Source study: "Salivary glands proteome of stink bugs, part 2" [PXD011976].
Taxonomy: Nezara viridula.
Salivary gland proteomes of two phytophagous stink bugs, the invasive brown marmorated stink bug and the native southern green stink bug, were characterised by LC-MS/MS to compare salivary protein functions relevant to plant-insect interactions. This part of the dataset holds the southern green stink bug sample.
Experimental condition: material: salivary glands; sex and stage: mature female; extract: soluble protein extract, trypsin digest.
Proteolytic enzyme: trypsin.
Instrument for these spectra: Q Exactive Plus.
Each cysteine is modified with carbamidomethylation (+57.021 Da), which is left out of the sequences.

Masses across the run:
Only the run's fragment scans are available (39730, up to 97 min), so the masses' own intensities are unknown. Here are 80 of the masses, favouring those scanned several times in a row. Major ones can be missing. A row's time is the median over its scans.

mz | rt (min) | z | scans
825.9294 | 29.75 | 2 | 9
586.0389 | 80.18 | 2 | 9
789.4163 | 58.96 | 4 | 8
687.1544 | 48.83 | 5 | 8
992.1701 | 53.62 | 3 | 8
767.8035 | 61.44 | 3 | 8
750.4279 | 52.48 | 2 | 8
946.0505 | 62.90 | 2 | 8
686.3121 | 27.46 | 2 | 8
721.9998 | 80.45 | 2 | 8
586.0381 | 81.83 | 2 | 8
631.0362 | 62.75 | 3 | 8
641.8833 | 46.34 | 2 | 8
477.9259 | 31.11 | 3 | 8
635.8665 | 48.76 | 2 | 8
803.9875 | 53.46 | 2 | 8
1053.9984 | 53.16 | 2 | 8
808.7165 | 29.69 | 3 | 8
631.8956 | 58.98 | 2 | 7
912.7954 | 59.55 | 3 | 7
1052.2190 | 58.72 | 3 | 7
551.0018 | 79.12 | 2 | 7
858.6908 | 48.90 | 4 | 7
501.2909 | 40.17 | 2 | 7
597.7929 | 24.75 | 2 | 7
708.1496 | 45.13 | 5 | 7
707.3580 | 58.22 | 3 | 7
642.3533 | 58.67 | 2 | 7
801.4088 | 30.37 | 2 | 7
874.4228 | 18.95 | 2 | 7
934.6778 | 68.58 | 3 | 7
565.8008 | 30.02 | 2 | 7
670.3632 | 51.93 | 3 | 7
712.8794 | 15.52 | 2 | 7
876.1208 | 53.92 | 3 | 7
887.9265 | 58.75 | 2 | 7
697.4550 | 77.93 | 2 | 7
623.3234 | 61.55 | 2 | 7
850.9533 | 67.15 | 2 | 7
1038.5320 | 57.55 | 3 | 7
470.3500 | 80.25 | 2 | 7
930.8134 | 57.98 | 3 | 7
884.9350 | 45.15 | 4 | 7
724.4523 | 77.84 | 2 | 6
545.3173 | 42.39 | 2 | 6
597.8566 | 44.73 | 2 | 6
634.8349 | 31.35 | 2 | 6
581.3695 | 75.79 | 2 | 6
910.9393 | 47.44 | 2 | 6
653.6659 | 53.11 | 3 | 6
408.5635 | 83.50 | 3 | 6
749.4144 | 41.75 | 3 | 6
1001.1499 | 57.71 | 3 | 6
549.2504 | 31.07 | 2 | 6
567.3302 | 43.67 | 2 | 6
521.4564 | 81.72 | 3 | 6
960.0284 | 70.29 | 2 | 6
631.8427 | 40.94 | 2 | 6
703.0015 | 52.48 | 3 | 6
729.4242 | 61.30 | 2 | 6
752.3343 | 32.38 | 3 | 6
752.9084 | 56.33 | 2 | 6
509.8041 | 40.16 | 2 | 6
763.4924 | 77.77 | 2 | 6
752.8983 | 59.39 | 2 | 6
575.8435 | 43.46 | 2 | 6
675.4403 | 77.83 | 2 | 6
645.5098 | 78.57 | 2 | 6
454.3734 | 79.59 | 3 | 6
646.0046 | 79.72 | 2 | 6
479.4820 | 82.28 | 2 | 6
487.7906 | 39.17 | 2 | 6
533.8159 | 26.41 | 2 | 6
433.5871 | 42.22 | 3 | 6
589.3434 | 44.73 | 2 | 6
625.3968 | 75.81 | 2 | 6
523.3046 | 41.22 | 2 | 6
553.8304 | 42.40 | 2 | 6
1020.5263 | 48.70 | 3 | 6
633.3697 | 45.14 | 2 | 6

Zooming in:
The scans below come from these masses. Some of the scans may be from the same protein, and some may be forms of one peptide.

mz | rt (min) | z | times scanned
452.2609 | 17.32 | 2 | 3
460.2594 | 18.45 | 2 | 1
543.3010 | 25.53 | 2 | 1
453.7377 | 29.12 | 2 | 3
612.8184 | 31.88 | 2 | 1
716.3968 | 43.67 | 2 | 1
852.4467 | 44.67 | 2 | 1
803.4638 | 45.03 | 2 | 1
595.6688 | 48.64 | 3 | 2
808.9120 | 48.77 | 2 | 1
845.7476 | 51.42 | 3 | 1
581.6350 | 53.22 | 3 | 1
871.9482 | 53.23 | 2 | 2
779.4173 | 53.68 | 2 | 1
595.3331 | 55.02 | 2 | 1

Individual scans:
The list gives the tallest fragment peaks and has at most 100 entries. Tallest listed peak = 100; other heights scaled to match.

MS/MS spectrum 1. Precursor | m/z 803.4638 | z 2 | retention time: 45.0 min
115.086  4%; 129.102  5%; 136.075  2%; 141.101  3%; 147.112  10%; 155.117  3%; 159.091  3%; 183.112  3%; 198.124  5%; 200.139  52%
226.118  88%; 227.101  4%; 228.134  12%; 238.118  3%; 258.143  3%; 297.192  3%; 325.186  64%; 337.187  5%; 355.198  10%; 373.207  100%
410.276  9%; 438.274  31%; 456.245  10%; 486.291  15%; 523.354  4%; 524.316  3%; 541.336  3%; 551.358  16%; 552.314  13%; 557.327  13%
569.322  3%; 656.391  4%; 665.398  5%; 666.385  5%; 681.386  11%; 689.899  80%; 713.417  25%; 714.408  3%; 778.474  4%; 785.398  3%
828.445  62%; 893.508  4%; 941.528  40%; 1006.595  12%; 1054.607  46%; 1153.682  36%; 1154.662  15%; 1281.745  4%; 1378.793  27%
Likeliest peptide: NLPQVLLN(+0.98)GVALPEK
How sure: 0.99
Next best: -
Protein: UDP-glucose:glycoprotein glucosyltransferase (NEZAVI_LOCUS8455, A0A9P0HBH6)
Assignments: 147.112 -> y1, 373.207 -> y3, 486.291 -> y4, 557.327 -> y5, 656.391 -> y6, 713.417 -> y7, 828.445 -> y8, 941.528 -> y9, 1054.607 -> y10, 1153.682 -> y11, 1281.745 -> y12, 1378.793 -> y13, 689.899 -> y13^2, 228.134 -> b2, 325.186 -> b3, 552.314 -> b5, 665.398 -> b6, 778.474 -> b7, 893.508 -> b8, 129.102 -> y1-H2O, 258.143 -> y2-H2O, 355.198 -> y3-H2O, 681.386 -> y13-NH3^2, 200.139 -> a2, 297.192 -> a3, 524.316 -> a5, 198.124 -> internal-PQ-CO, 226.118 -> internal-PQ, 227.101 -> internal-PE, 551.358 -> internal-PQVLL, 666.385 -> internal-PQVLLN(+0.98)

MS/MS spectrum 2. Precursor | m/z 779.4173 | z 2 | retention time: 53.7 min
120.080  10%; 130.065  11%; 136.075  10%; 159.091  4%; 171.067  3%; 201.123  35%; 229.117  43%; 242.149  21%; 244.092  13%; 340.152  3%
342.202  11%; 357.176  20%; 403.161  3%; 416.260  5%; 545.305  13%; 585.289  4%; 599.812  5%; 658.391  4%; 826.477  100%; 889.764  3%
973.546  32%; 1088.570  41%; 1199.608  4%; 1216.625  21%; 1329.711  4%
Likeliest peptide: DILQDFPAIEAGIR
How sure: 0.99
Next best: -
Protein: UDP-glucose:glycoprotein glucosyltransferase (NEZAVI_LOCUS8455, A0A9P0HBH6)
Assignments: 416.260 -> y4, 545.305 -> y5, 658.391 -> y6, 826.477 -> y8, 973.546 -> y9, 1088.570 -> y10, 1216.625 -> y11, 1329.711 -> y12, 229.117 -> b2, 342.202 -> b3, 585.289 -> b5, 1199.608 -> y11-NH3, 599.812 -> y11-H2O^2, 201.123 -> a2, 242.149 -> internal-LQ, 244.092 -> internal-QD, 357.176 -> internal-LQD, 120.080 -> Imm-F

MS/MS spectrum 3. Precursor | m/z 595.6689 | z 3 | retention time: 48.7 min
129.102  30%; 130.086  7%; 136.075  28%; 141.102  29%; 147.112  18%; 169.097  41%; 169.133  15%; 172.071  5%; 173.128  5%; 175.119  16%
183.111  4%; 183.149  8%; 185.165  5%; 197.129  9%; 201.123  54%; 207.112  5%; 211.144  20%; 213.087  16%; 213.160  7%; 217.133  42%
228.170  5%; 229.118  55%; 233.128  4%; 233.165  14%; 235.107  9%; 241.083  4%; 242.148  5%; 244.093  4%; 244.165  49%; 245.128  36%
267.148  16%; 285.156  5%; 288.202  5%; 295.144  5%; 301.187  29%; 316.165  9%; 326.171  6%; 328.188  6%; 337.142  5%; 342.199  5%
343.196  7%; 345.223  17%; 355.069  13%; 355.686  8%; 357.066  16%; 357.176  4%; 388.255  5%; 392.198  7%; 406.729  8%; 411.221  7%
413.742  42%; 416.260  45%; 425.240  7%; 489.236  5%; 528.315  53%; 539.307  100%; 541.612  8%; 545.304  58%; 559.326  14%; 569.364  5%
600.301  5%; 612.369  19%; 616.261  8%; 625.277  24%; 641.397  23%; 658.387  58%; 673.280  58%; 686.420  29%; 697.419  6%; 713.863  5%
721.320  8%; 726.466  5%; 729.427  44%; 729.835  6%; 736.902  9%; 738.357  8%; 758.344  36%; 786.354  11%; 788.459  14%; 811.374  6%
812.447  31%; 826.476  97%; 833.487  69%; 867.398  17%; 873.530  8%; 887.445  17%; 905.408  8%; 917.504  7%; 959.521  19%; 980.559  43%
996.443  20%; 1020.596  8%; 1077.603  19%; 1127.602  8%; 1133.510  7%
Compared with scan 2, this peptide measures about 227.16 Da heavier. The peaks in common include scan 2's y4, y5, y6 and y8. Shifted by that mass: scan 2's b3 to 569.364 (b5 here), b5 to 812.447 (b7 here).
Likeliest peptide: VKDILQDFPAIEAGIR
How sure: 0.99
Next best: -
Protein: UDP-glucose:glycoprotein glucosyltransferase (NEZAVI_LOCUS8455, A0A9P0HBH6)
Assignments: 175.119 -> y1, 288.202 -> y2, 345.223 -> y3, 416.260 -> y4, 545.304 -> y5, 658.387 -> y6, 729.427 -> y7, 826.476 -> y8, 413.742 -> y8^2, 228.170 -> b2, 343.196 -> b3, 569.364 -> b5, 697.419 -> b6, 812.447 -> b7, 406.729 -> b7^2, 959.521 -> b8, 1127.602 -> b10, 600.301 -> y11-NH3^2, 211.144 -> b2-NH3, 326.171 -> b3-NH3, 242.148 -> internal-AGI, 316.165 -> internal-FPA, 342.199 -> internal-DIL, 357.176 -> internal-LQD, 411.221 -> internal-PAIE
Another precursor seems to contribute: YPVEVIADLIGCSHGR/3 at m/z 595.97, with 489.236 -> b4, 616.261 -> y5, 673.280 -> y6, 887.445 -> b8

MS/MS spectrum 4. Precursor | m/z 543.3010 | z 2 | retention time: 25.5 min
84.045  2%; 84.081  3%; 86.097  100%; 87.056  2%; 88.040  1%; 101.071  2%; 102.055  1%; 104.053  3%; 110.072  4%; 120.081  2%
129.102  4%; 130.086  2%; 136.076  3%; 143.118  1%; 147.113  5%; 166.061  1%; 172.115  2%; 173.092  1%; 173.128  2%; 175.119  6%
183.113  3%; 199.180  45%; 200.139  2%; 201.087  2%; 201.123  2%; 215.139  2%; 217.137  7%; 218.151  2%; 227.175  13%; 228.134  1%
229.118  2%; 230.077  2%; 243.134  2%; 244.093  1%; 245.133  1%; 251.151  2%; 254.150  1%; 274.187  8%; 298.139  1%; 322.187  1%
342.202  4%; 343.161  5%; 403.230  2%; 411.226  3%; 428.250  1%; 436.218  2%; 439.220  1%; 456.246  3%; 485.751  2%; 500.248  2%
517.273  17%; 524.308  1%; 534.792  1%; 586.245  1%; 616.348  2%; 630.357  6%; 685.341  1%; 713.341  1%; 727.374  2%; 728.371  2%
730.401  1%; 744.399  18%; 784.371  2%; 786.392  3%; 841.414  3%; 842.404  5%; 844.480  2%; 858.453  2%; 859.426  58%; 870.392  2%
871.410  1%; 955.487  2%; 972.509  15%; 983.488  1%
Likeliest peptide: ILDNINEVR
How sure: 0.99
Next best: -
Protein: UDP-glucose:glycoprotein glucosyltransferase (NEZAVI_LOCUS8455, A0A9P0HBH6)
Assignments: 175.119 -> y1, 274.187 -> y2, 403.230 -> y3, 517.273 -> y4, 630.357 -> y5, 744.399 -> y6, 859.426 -> y7, 972.509 -> y8, 227.175 -> b2, 342.202 -> b3, 456.246 -> b4, 500.248 -> y4-NH3, 727.374 -> y6-NH3, 841.414 -> y7-H2O, 842.404 -> y7-NH3, 955.487 -> y8-NH3, 439.220 -> b4-NH3, 199.180 -> a2, 428.250 -> a4, 534.792 -> parent-NH3^2, 200.139 -> internal-NI-CO, 201.123 -> internal-LD-CO, 228.134 -> internal-NI, 229.118 -> internal-LD, 230.077 -> internal-DN, 244.093 -> internal-NE, 343.161 -> internal-LDN, 84.045 -> Imm-E-H2O, 86.097 -> Imm-L/I, 87.056 -> Imm-N, 88.040 -> Imm-D, 102.055 -> Imm-E

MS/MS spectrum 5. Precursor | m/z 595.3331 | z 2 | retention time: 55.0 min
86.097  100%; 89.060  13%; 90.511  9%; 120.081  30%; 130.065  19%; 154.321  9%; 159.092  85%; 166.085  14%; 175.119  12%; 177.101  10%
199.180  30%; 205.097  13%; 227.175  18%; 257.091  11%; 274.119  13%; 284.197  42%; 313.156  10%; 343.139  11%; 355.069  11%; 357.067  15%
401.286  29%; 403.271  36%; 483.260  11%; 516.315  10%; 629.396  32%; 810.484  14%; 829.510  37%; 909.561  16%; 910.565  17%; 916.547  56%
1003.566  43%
Likeliest peptide: WSSSLLDLLR
How sure: 0.99
Next best: -
Protein: UDP-glucose:glycoprotein glucosyltransferase (NEZAVI_LOCUS8455, A0A9P0HBH6)
Assignments: 175.119 -> y1, 401.286 -> y3, 516.315 -> y4, 629.396 -> y5, 829.510 -> y7, 916.547 -> y8, 1003.566 -> y9, 274.119 -> b2, 343.139 -> b3-H2O, 199.180 -> internal-LL-CO, 227.175 -> internal-LL, 86.097 -> Imm-L/I, 159.092 -> Imm-W

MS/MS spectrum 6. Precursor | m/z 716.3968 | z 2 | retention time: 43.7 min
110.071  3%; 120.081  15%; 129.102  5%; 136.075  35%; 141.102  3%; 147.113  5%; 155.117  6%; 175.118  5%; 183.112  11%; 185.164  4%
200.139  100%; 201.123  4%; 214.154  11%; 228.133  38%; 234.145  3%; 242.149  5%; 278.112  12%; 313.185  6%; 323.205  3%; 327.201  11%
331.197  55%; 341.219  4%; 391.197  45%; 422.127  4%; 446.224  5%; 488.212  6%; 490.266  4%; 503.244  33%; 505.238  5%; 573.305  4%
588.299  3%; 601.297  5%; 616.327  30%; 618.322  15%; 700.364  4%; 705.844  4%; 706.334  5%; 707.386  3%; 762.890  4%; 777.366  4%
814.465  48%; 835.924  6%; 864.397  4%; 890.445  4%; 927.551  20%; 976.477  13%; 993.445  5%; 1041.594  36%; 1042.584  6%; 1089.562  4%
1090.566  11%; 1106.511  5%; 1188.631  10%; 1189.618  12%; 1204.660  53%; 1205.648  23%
Likeliest peptide: NLYNLVVIGDPSK
How sure: 0.99
Next best: -
Protein: UDP-glucose:glycoprotein glucosyltransferase (NEZAVI_LOCUS8455, A0A9P0HBH6)
Assignments: 147.113 -> y1, 234.145 -> y2, 331.197 -> y3, 446.224 -> y4, 503.244 -> y5, 616.327 -> y6, 814.465 -> y8, 927.551 -> y9, 1041.594 -> y10, 1204.660 -> y11, 228.133 -> b2, 391.197 -> b3, 505.238 -> b4, 618.322 -> b5, 129.102 -> y1-H2O, 313.185 -> y3-H2O, 488.212 -> b4-NH3, 601.297 -> b5-NH3, 700.364 -> b6-NH3, 200.139 -> a2, 707.386 -> parent-H2O^2, 278.112 -> internal-YN, 327.201 -> internal-NLV, 490.266 -> internal-YNLV, 136.075 -> Imm-Y

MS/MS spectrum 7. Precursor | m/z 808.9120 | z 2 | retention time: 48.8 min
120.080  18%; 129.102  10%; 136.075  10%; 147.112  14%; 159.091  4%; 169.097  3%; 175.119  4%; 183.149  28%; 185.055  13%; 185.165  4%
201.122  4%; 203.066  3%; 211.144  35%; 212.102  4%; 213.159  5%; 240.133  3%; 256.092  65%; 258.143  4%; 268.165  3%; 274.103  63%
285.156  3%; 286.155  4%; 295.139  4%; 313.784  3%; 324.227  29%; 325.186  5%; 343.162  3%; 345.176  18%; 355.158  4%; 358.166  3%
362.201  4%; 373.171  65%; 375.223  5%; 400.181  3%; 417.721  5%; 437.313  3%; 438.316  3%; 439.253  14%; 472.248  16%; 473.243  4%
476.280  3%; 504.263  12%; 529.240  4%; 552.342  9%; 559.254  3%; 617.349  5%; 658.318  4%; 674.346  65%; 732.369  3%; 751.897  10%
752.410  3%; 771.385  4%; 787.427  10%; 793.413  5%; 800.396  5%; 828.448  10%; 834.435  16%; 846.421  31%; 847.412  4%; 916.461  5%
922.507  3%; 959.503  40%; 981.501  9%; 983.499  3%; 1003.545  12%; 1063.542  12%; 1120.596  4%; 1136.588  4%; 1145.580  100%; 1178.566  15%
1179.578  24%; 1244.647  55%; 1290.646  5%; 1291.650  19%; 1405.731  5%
Likeliest peptide: DSAVVWINDIELDK
How sure: 0.99
Next best: -
Protein: UDP-glucose:glycoprotein glucosyltransferase (NEZAVI_LOCUS8455, A0A9P0HBH6)
Assignments: 147.112 -> y1, 375.223 -> y3, 504.263 -> y4, 617.349 -> y5, 732.369 -> y6, 846.421 -> y7, 959.503 -> y8, 1145.580 -> y9, 1244.647 -> y10, 203.066 -> b2, 274.103 -> b3, 373.171 -> b4, 658.318 -> b6, 129.102 -> y1-H2O, 185.055 -> b2-H2O, 256.092 -> b3-H2O, 355.158 -> b4-H2O, 345.176 -> a4, 800.396 -> parent-NH3^2, 240.133 -> internal-SAV-H2O, 258.143 -> internal-SAV, 286.155 -> internal-VW, 343.162 -> internal-IND, 529.240 -> internal-WIND, 159.091 -> Imm-W
Another precursor seems to contribute: LPILDFEIPSQSQK/2 at m/z 807.94, with 211.144 -> b2, 324.227 -> b3, 362.201 -> y3, 437.313 -> b4, 674.346 -> y6, 787.427 -> y7, 828.448 -> b7, 1063.542 -> y9, 1178.566 -> y10, 1291.650 -> y11

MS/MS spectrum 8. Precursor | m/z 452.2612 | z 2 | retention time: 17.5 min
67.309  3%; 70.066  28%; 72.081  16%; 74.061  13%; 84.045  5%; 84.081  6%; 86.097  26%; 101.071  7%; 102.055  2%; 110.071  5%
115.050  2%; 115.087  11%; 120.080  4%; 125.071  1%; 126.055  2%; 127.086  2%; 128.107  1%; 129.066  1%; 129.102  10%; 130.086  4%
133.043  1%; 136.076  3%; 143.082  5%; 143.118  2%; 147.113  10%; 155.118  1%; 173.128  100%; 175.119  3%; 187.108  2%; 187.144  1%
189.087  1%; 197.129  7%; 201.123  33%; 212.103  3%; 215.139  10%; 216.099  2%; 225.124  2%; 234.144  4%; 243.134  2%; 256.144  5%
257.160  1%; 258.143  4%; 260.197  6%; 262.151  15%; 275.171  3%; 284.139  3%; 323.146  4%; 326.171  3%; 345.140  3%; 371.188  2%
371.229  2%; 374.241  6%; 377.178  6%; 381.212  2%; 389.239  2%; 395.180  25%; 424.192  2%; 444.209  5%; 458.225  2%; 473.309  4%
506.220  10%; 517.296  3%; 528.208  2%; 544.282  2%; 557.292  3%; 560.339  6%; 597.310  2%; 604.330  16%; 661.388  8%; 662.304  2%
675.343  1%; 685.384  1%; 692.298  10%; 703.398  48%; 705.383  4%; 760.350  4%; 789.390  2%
Likeliest peptide: TVVSQELK
How sure: 0.99
Next best: -
Protein: UDP-glucose:glycoprotein glucosyltransferase (NEZAVI_LOCUS8455, A0A9P0HBH6)
Assignments: 147.113 -> y1, 260.197 -> y2, 389.239 -> y3, 517.296 -> y4, 604.330 -> y5, 703.398 -> y6, 201.123 -> b2, 129.102 -> y1-H2O, 130.086 -> y1-NH3, 371.229 -> y3-H2O, 685.384 -> y6-H2O, 74.061 -> a1, 173.128 -> a2, 187.108 -> internal-VS, 216.099 -> internal-SQ, 345.140 -> internal-SQE, 444.209 -> internal-VSQE, 458.225 -> internal-SQEL, 72.081 -> Imm-V, 84.045 -> Imm-E-H2O, 84.081 -> Imm-K-NH3, 86.097 -> Imm-L/I, 101.071 -> Imm-Q, 102.055 -> Imm-E
Another precursor seems to contribute: ELTSVVQK/2 at m/z 452.26, with 243.134 -> b2, 275.171 -> y2, 374.241 -> y3, 473.309 -> y4, 560.339 -> y5, 661.388 -> y6

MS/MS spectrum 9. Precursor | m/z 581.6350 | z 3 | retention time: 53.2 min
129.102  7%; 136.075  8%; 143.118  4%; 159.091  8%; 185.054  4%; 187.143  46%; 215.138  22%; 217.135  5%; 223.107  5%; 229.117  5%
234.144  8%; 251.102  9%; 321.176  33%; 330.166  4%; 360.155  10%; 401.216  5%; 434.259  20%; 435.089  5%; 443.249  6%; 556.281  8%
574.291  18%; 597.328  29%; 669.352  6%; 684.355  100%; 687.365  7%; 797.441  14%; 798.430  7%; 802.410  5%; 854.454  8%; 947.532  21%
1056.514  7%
Likeliest peptide: LTLDMIDSGISYLSSK
How sure: 0.99
Next best: -
Protein: UDP-glucose:glycoprotein glucosyltransferase (NEZAVI_LOCUS8455, A0A9P0HBH6)
Assignments: 234.144 -> y2, 321.176 -> y3, 434.259 -> y4, 597.328 -> y5, 684.355 -> y6, 797.441 -> y7, 854.454 -> y8, 1056.514 -> y10, 215.138 -> b2, 443.249 -> b4, 574.291 -> b5, 687.365 -> b6, 802.410 -> b7, 129.102 -> y1-H2O, 556.281 -> b5-H2O, 669.352 -> b6-H2O, 187.143 -> a2, 223.107 -> internal-SY-CO, 229.117 -> internal-LD, 251.102 -> internal-SY, 330.166 -> internal-TLD, 360.155 -> internal-LDM, 136.075 -> Imm-Y

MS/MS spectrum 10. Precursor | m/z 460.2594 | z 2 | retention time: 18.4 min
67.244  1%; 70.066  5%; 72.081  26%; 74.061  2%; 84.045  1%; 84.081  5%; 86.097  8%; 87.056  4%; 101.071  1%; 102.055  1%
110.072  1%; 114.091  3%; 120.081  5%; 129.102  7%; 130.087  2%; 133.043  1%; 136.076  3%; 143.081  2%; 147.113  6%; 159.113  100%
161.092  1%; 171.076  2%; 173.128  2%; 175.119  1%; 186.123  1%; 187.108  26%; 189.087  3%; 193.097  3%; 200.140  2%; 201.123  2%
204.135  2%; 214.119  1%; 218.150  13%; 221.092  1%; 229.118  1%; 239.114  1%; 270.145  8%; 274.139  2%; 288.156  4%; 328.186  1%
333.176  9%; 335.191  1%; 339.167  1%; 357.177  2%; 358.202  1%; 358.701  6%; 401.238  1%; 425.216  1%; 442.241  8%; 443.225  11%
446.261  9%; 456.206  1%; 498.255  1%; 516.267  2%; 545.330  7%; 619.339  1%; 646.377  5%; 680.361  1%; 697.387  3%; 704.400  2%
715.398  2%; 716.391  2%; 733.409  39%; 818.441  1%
Likeliest peptide: SVSTVIDAK
How sure: 0.99
Next best: -
Protein: UDP-glucose:glycoprotein glucosyltransferase (NEZAVI_LOCUS8455, A0A9P0HBH6)
Assignments: 147.113 -> y1, 218.150 -> y2, 333.176 -> y3, 446.261 -> y4, 545.330 -> y5, 646.377 -> y6, 733.409 -> y7, 187.108 -> b2, 274.139 -> b3, 129.102 -> y1-H2O, 130.087 -> y1-NH3, 200.140 -> y2-H2O, 201.123 -> y2-NH3, 715.398 -> y7-H2O, 358.202 -> y7-H2O^2, 357.177 -> b4-H2O, 159.113 -> a2, 161.092 -> internal-ST-CO, 171.076 -> internal-ST-H2O, 189.087 -> internal-ST, 229.118 -> internal-ID, 270.145 -> internal-VST-H2O, 288.156 -> internal-VST, 328.186 -> internal-VID, 401.238 -> internal-STVI, 72.081 -> Imm-V, 74.061 -> Imm-T, 84.081 -> Imm-K-NH3, 86.097 -> Imm-L/I

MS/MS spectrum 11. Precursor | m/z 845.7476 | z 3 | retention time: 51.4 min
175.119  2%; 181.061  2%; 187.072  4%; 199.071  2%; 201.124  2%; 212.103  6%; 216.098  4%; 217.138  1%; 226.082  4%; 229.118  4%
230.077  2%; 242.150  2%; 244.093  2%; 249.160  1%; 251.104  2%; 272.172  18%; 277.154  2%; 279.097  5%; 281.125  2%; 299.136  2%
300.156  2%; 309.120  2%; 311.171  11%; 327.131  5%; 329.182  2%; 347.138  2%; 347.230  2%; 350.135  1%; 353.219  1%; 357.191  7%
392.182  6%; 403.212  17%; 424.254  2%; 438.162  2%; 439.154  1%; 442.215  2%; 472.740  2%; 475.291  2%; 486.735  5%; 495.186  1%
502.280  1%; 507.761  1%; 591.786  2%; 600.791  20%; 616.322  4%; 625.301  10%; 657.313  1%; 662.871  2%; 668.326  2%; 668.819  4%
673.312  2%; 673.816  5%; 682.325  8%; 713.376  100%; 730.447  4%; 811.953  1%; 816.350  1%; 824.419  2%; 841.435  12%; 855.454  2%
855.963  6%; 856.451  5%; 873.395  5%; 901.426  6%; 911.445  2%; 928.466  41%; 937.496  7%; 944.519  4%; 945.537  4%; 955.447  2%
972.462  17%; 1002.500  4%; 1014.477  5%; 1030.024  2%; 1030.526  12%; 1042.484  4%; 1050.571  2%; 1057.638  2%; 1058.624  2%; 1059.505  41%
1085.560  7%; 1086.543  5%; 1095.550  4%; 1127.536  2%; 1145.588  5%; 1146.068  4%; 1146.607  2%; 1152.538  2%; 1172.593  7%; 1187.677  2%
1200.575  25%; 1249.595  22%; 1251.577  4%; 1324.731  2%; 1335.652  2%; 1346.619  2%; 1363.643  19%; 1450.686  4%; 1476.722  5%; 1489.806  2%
Likeliest peptide: GELTDKDNVIDYIMSQPNVMPR
How sure: 0.99
Next best: -
Protein: UDP-glucose:glycoprotein glucosyltransferase (NEZAVI_LOCUS8455, A0A9P0HBH6)
Assignments: 175.119 -> y1, 272.172 -> y2, 403.212 -> y3, 502.280 -> y4, 616.322 -> y5, 713.376 -> y6, 357.191 -> y6^2, 841.435 -> y7, 928.466 -> y8, 1059.505 -> y9, 1172.593 -> y10, 1335.652 -> y11, 668.326 -> y11^2, 1450.686 -> y12, 187.072 -> b2, 300.156 -> b3, 873.395 -> b8, 972.462 -> b9, 486.735 -> b9^2, 1200.575 -> b11, 600.791 -> b11^2, 1363.643 -> b12, 682.325 -> b12^2, 1476.722 -> b13, 911.445 -> y8-NH3, 1042.484 -> y9-NH3, 591.786 -> b11-H2O^2, 1346.619 -> b12-NH3, 673.312 -> b12-H2O^2, 201.124 -> internal-ID-CO, 212.103 -> internal-PN, 216.098 -> internal-SQ, 229.118 -> internal-ID, 230.077 -> internal-DN, 249.160 -> internal-YI-CO, 251.104 -> internal-DY-CO, 277.154 -> internal-YI, 279.097 -> internal-DY, 311.171 -> internal-PNV, 347.138 -> internal-MSQ, 392.182 -> internal-IDY, 442.215 -> internal-PNVM

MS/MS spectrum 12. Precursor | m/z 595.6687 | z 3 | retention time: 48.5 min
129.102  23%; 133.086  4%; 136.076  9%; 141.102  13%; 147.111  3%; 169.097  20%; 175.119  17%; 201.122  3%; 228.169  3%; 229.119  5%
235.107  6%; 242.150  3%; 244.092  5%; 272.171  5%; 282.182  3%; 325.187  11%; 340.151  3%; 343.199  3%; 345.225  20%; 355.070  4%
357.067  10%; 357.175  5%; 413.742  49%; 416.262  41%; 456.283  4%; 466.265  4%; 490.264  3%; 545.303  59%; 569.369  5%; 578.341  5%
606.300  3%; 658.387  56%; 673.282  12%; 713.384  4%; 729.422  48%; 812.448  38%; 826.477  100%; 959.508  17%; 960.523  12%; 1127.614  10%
Same precursor as scan 3 and at about the same time. The peaks in common include that scan's y1, y3, y4, y5, y6, y7, y8 and y8^2.
Likeliest peptide: VKDILQDFPAIEAGIR
How sure: 0.99
Next best: -
Protein: UDP-glucose:glycoprotein glucosyltransferase (NEZAVI_LOCUS8455, A0A9P0HBH6)
Assignments: 175.119 -> y1, 345.225 -> y3, 416.262 -> y4, 545.303 -> y5, 658.387 -> y6, 729.422 -> y7, 826.477 -> y8, 413.742 -> y8^2, 228.169 -> b2, 343.199 -> b3, 456.283 -> b4, 569.369 -> b5, 812.448 -> b7, 959.508 -> b8, 1127.614 -> b10, 713.384 -> y13-NH3^2, 325.187 -> b3-H2O, 141.102 -> internal-PA-CO, 169.097 -> internal-PA, 201.122 -> internal-DI-CO, 229.119 -> internal-DI, 242.150 -> internal-LQ, 244.092 -> internal-QD, 282.182 -> internal-PAI, 357.175 -> internal-LQD

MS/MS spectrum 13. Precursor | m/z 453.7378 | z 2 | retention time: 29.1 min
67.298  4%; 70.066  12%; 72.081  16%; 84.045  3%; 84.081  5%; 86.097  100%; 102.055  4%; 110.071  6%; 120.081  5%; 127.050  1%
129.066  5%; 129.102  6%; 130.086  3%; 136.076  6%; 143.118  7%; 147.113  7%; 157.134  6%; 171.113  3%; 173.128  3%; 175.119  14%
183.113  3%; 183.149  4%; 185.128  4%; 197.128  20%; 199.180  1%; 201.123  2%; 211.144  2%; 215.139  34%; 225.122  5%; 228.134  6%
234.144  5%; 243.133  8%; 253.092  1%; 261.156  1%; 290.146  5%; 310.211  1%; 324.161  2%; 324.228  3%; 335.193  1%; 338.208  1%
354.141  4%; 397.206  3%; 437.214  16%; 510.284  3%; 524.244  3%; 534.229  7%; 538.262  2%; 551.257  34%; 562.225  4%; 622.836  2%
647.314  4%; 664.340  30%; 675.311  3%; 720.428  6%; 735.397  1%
Likeliest peptide: EILNFDR
How sure: 0.99
Next best: -
Protein: UDP-glucose:glycoprotein glucosyltransferase (NEZAVI_LOCUS8455, A0A9P0HBH6)
Assignments: 175.119 -> y1, 290.146 -> y2, 437.214 -> y3, 551.257 -> y4, 664.340 -> y5, 243.133 -> b2, 534.229 -> y4-NH3, 647.314 -> y5-NH3, 324.161 -> y5-NH3^2, 225.122 -> b2-H2O, 338.208 -> b3-H2O, 102.055 -> a1, 215.139 -> a2, 228.134 -> internal-LN, 84.045 -> Imm-E-H2O, 86.097 -> Imm-L/I, 120.081 -> Imm-F

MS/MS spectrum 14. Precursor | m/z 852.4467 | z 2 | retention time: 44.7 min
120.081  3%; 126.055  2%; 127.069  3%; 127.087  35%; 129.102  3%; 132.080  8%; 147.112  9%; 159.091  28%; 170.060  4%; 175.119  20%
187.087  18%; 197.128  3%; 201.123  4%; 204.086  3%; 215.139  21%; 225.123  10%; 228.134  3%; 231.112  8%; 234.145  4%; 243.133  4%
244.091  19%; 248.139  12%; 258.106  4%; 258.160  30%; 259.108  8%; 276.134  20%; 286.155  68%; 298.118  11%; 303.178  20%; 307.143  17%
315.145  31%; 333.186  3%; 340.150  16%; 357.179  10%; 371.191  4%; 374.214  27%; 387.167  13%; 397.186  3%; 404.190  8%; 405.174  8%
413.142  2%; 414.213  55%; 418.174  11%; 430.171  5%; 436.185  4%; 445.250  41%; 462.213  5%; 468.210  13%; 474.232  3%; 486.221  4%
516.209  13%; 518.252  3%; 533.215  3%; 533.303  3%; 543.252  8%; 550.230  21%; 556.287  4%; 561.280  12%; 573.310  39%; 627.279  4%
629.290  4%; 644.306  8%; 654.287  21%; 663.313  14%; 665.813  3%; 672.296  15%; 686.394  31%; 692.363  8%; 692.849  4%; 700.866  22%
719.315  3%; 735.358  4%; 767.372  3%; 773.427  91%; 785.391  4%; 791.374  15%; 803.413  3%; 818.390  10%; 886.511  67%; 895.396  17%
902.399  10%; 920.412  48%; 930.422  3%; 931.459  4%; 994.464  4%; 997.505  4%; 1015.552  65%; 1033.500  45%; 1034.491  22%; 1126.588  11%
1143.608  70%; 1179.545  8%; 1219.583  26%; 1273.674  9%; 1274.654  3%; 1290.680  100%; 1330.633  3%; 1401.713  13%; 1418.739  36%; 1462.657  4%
Likeliest peptide: VWQFQELSLQAAQR
How sure: 0.99
Next best: -
Protein: UDP-glucose:glycoprotein glucosyltransferase (NEZAVI_LOCUS8455, A0A9P0HBH6)
Assignments: 175.119 -> y1, 303.178 -> y2, 374.214 -> y3, 445.250 -> y4, 573.310 -> y5, 686.394 -> y6, 773.427 -> y7, 886.511 -> y8, 1015.552 -> y9, 1143.608 -> y10, 1290.680 -> y11, 1418.739 -> y12, 286.155 -> b2, 414.213 -> b3, 561.280 -> b4, 818.390 -> b6, 931.459 -> b7, 1401.713 -> b12, 556.287 -> y5-NH3, 1126.588 -> y10-NH3, 700.866 -> y12-H2O^2, 397.186 -> b3-NH3, 258.160 -> a2, 201.123 -> internal-LS, 215.139 -> internal-EL-CO, 225.123 -> internal-EL-H2O, 243.133 -> internal-EL, 248.139 -> internal-QF-CO, 258.106 -> internal-QE, 276.134 -> internal-QF, 315.145 -> internal-WQ, 371.191 -> internal-QEL, 387.167 -> internal-FQE-H2O, 404.190 -> internal-QFQ, 405.174 -> internal-FQE, 462.213 -> internal-WQF, 120.081 -> Imm-F, 159.091 -> Imm-W

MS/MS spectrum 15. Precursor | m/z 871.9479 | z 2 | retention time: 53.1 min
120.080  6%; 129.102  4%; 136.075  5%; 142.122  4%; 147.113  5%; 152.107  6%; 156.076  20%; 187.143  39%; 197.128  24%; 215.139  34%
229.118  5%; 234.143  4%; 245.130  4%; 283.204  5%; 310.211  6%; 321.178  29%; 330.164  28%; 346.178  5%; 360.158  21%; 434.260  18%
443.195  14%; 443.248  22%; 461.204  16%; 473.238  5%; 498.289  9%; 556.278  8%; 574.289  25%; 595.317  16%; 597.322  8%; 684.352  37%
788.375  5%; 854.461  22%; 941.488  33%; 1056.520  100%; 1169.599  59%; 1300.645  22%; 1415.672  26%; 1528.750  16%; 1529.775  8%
Same neutral mass as scan 9, at another charge and at about the same time. Recurring here: scan 9's b5, y2, y3, y4, y5, y6, y8 and y10.
Likeliest peptide: LTLDMIDSGISYLSSK
How sure: 0.99
Next best: -
Protein: UDP-glucose:glycoprotein glucosyltransferase (NEZAVI_LOCUS8455, A0A9P0HBH6)
Assignments: 147.113 -> y1, 234.143 -> y2, 321.178 -> y3, 434.260 -> y4, 597.322 -> y5, 684.352 -> y6, 854.461 -> y8, 941.488 -> y9, 1056.520 -> y10, 1169.599 -> y11, 1300.645 -> y12, 1415.672 -> y13, 1528.750 -> y14, 215.139 -> b2, 443.248 -> b4, 574.289 -> b5, 129.102 -> y1-H2O, 197.128 -> b2-H2O, 310.211 -> b3-H2O, 556.278 -> b5-H2O, 187.143 -> a2, 229.118 -> internal-LD, 245.130 -> internal-MI, 330.164 -> internal-TLD, 360.158 -> internal-LDM, 461.204 -> internal-TLDM, 136.075 -> Imm-Y

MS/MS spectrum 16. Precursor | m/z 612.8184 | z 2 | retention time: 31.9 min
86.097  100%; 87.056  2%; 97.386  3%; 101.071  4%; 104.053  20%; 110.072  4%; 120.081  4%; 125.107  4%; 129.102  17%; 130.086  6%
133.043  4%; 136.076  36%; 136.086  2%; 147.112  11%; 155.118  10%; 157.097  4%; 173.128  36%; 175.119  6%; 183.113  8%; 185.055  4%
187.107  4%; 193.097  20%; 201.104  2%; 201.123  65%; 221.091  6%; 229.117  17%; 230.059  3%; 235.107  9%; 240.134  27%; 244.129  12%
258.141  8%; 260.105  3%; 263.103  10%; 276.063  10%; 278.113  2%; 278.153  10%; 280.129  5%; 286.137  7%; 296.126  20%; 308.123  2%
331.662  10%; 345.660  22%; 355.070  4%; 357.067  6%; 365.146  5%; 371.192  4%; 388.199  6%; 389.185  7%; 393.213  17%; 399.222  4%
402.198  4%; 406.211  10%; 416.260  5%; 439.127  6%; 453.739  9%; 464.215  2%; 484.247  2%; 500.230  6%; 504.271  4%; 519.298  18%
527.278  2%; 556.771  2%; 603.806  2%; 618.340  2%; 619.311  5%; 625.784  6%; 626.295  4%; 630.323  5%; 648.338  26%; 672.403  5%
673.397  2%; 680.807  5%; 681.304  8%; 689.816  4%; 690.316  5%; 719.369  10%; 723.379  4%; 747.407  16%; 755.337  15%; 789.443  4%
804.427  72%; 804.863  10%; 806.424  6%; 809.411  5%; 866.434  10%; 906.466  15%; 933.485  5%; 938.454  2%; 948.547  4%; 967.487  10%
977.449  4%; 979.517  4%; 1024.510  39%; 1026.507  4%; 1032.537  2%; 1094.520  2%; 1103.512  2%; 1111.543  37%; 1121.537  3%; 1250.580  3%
Likeliest peptide: LSGYGVELQMK
How sure: 0.99
Next best: -
Protein: UDP-glucose:glycoprotein glucosyltransferase (NEZAVI_LOCUS8455, A0A9P0HBH6)
Assignments: 147.112 -> y1, 278.153 -> y2, 406.211 -> y3, 519.298 -> y4, 648.338 -> y5, 747.407 -> y6, 804.427 -> y7, 967.487 -> y8, 484.247 -> y8^2, 1024.510 -> y9, 1111.543 -> y10, 201.123 -> b2, 258.141 -> b3, 129.102 -> y1-H2O, 130.086 -> y1-NH3, 388.199 -> y3-H2O, 389.185 -> y3-NH3, 630.323 -> y5-H2O, 1094.520 -> y10-NH3, 183.113 -> b2-H2O, 240.134 -> b3-H2O, 173.128 -> a2, 157.097 -> internal-GV, 193.097 -> internal-GY-CO, 221.091 -> internal-GY, 229.117 -> internal-VE, 260.105 -> internal-QM, 278.113 -> internal-GYG, 286.137 -> internal-GVE, 308.123 -> internal-SGY, 365.146 -> internal-SGYG, 371.192 -> internal-ELQ, 399.222 -> internal-GVEL, 86.097 -> Imm-L/I, 101.071 -> Imm-Q, 104.053 -> Imm-M, 136.076 -> Imm-Y

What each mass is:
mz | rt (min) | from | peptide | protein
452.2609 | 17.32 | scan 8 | TVVSQELK | UDP-glucose:glycoprotein glucosyltransferase (A0A9P0HBH6)
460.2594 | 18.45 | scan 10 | SVSTVIDAK | UDP-glucose:glycoprotein glucosyltransferase (A0A9P0HBH6)
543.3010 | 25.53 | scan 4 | ILDNINEVR | UDP-glucose:glycoprotein glucosyltransferase (A0A9P0HBH6)
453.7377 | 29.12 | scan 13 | EILNFDR | UDP-glucose:glycoprotein glucosyltransferase (A0A9P0HBH6)
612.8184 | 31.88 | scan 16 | LSGYGVELQMK | UDP-glucose:glycoprotein glucosyltransferase (A0A9P0HBH6)
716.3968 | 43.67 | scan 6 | NLYNLVVIGDPSK | UDP-glucose:glycoprotein glucosyltransferase (A0A9P0HBH6)
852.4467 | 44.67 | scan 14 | VWQFQELSLQAAQR | UDP-glucose:glycoprotein glucosyltransferase (A0A9P0HBH6)
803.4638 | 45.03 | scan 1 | NLPQVLLN(+0.98)GVALPEK | UDP-glucose:glycoprotein glucosyltransferase (A0A9P0HBH6)
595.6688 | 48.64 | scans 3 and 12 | VKDILQDFPAIEAGIR | UDP-glucose:glycoprotein glucosyltransferase (A0A9P0HBH6)
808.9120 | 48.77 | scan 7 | DSAVVWINDIELDK | UDP-glucose:glycoprotein glucosyltransferase (A0A9P0HBH6)
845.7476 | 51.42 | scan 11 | GELTDKDNVIDYIMSQPNVMPR | UDP-glucose:glycoprotein glucosyltransferase (A0A9P0HBH6)
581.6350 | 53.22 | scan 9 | LTLDMIDSGISYLSSK | UDP-glucose:glycoprotein glucosyltransferase (A0A9P0HBH6)
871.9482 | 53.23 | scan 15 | LTLDMIDSGISYLSSK | UDP-glucose:glycoprotein glucosyltransferase (A0A9P0HBH6)
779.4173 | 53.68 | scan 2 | DILQDFPAIEAGIR | UDP-glucose:glycoprotein glucosyltransferase (A0A9P0HBH6)
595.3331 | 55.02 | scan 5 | WSSSLLDLLR | UDP-glucose:glycoprotein glucosyltransferase (A0A9P0HBH6)

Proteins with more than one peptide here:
- Scans 1, 2, 3, 4, 5, 6, 7, 8, 9, 10, 11, 12, 13, 14, 15 and 16: 14 peptides of UDP-glucose:glycoprotein glucosyltransferase (NEZAVI_LOCUS8455, A0A9P0HBH6). These scans cover residues 26-34, 143-151, 221-231, 296-309, 339-346, 432-445, 450-459, 472-484, 604-618, 647-668, 691-706, 783-798 and 825-831 of its 1498 residues.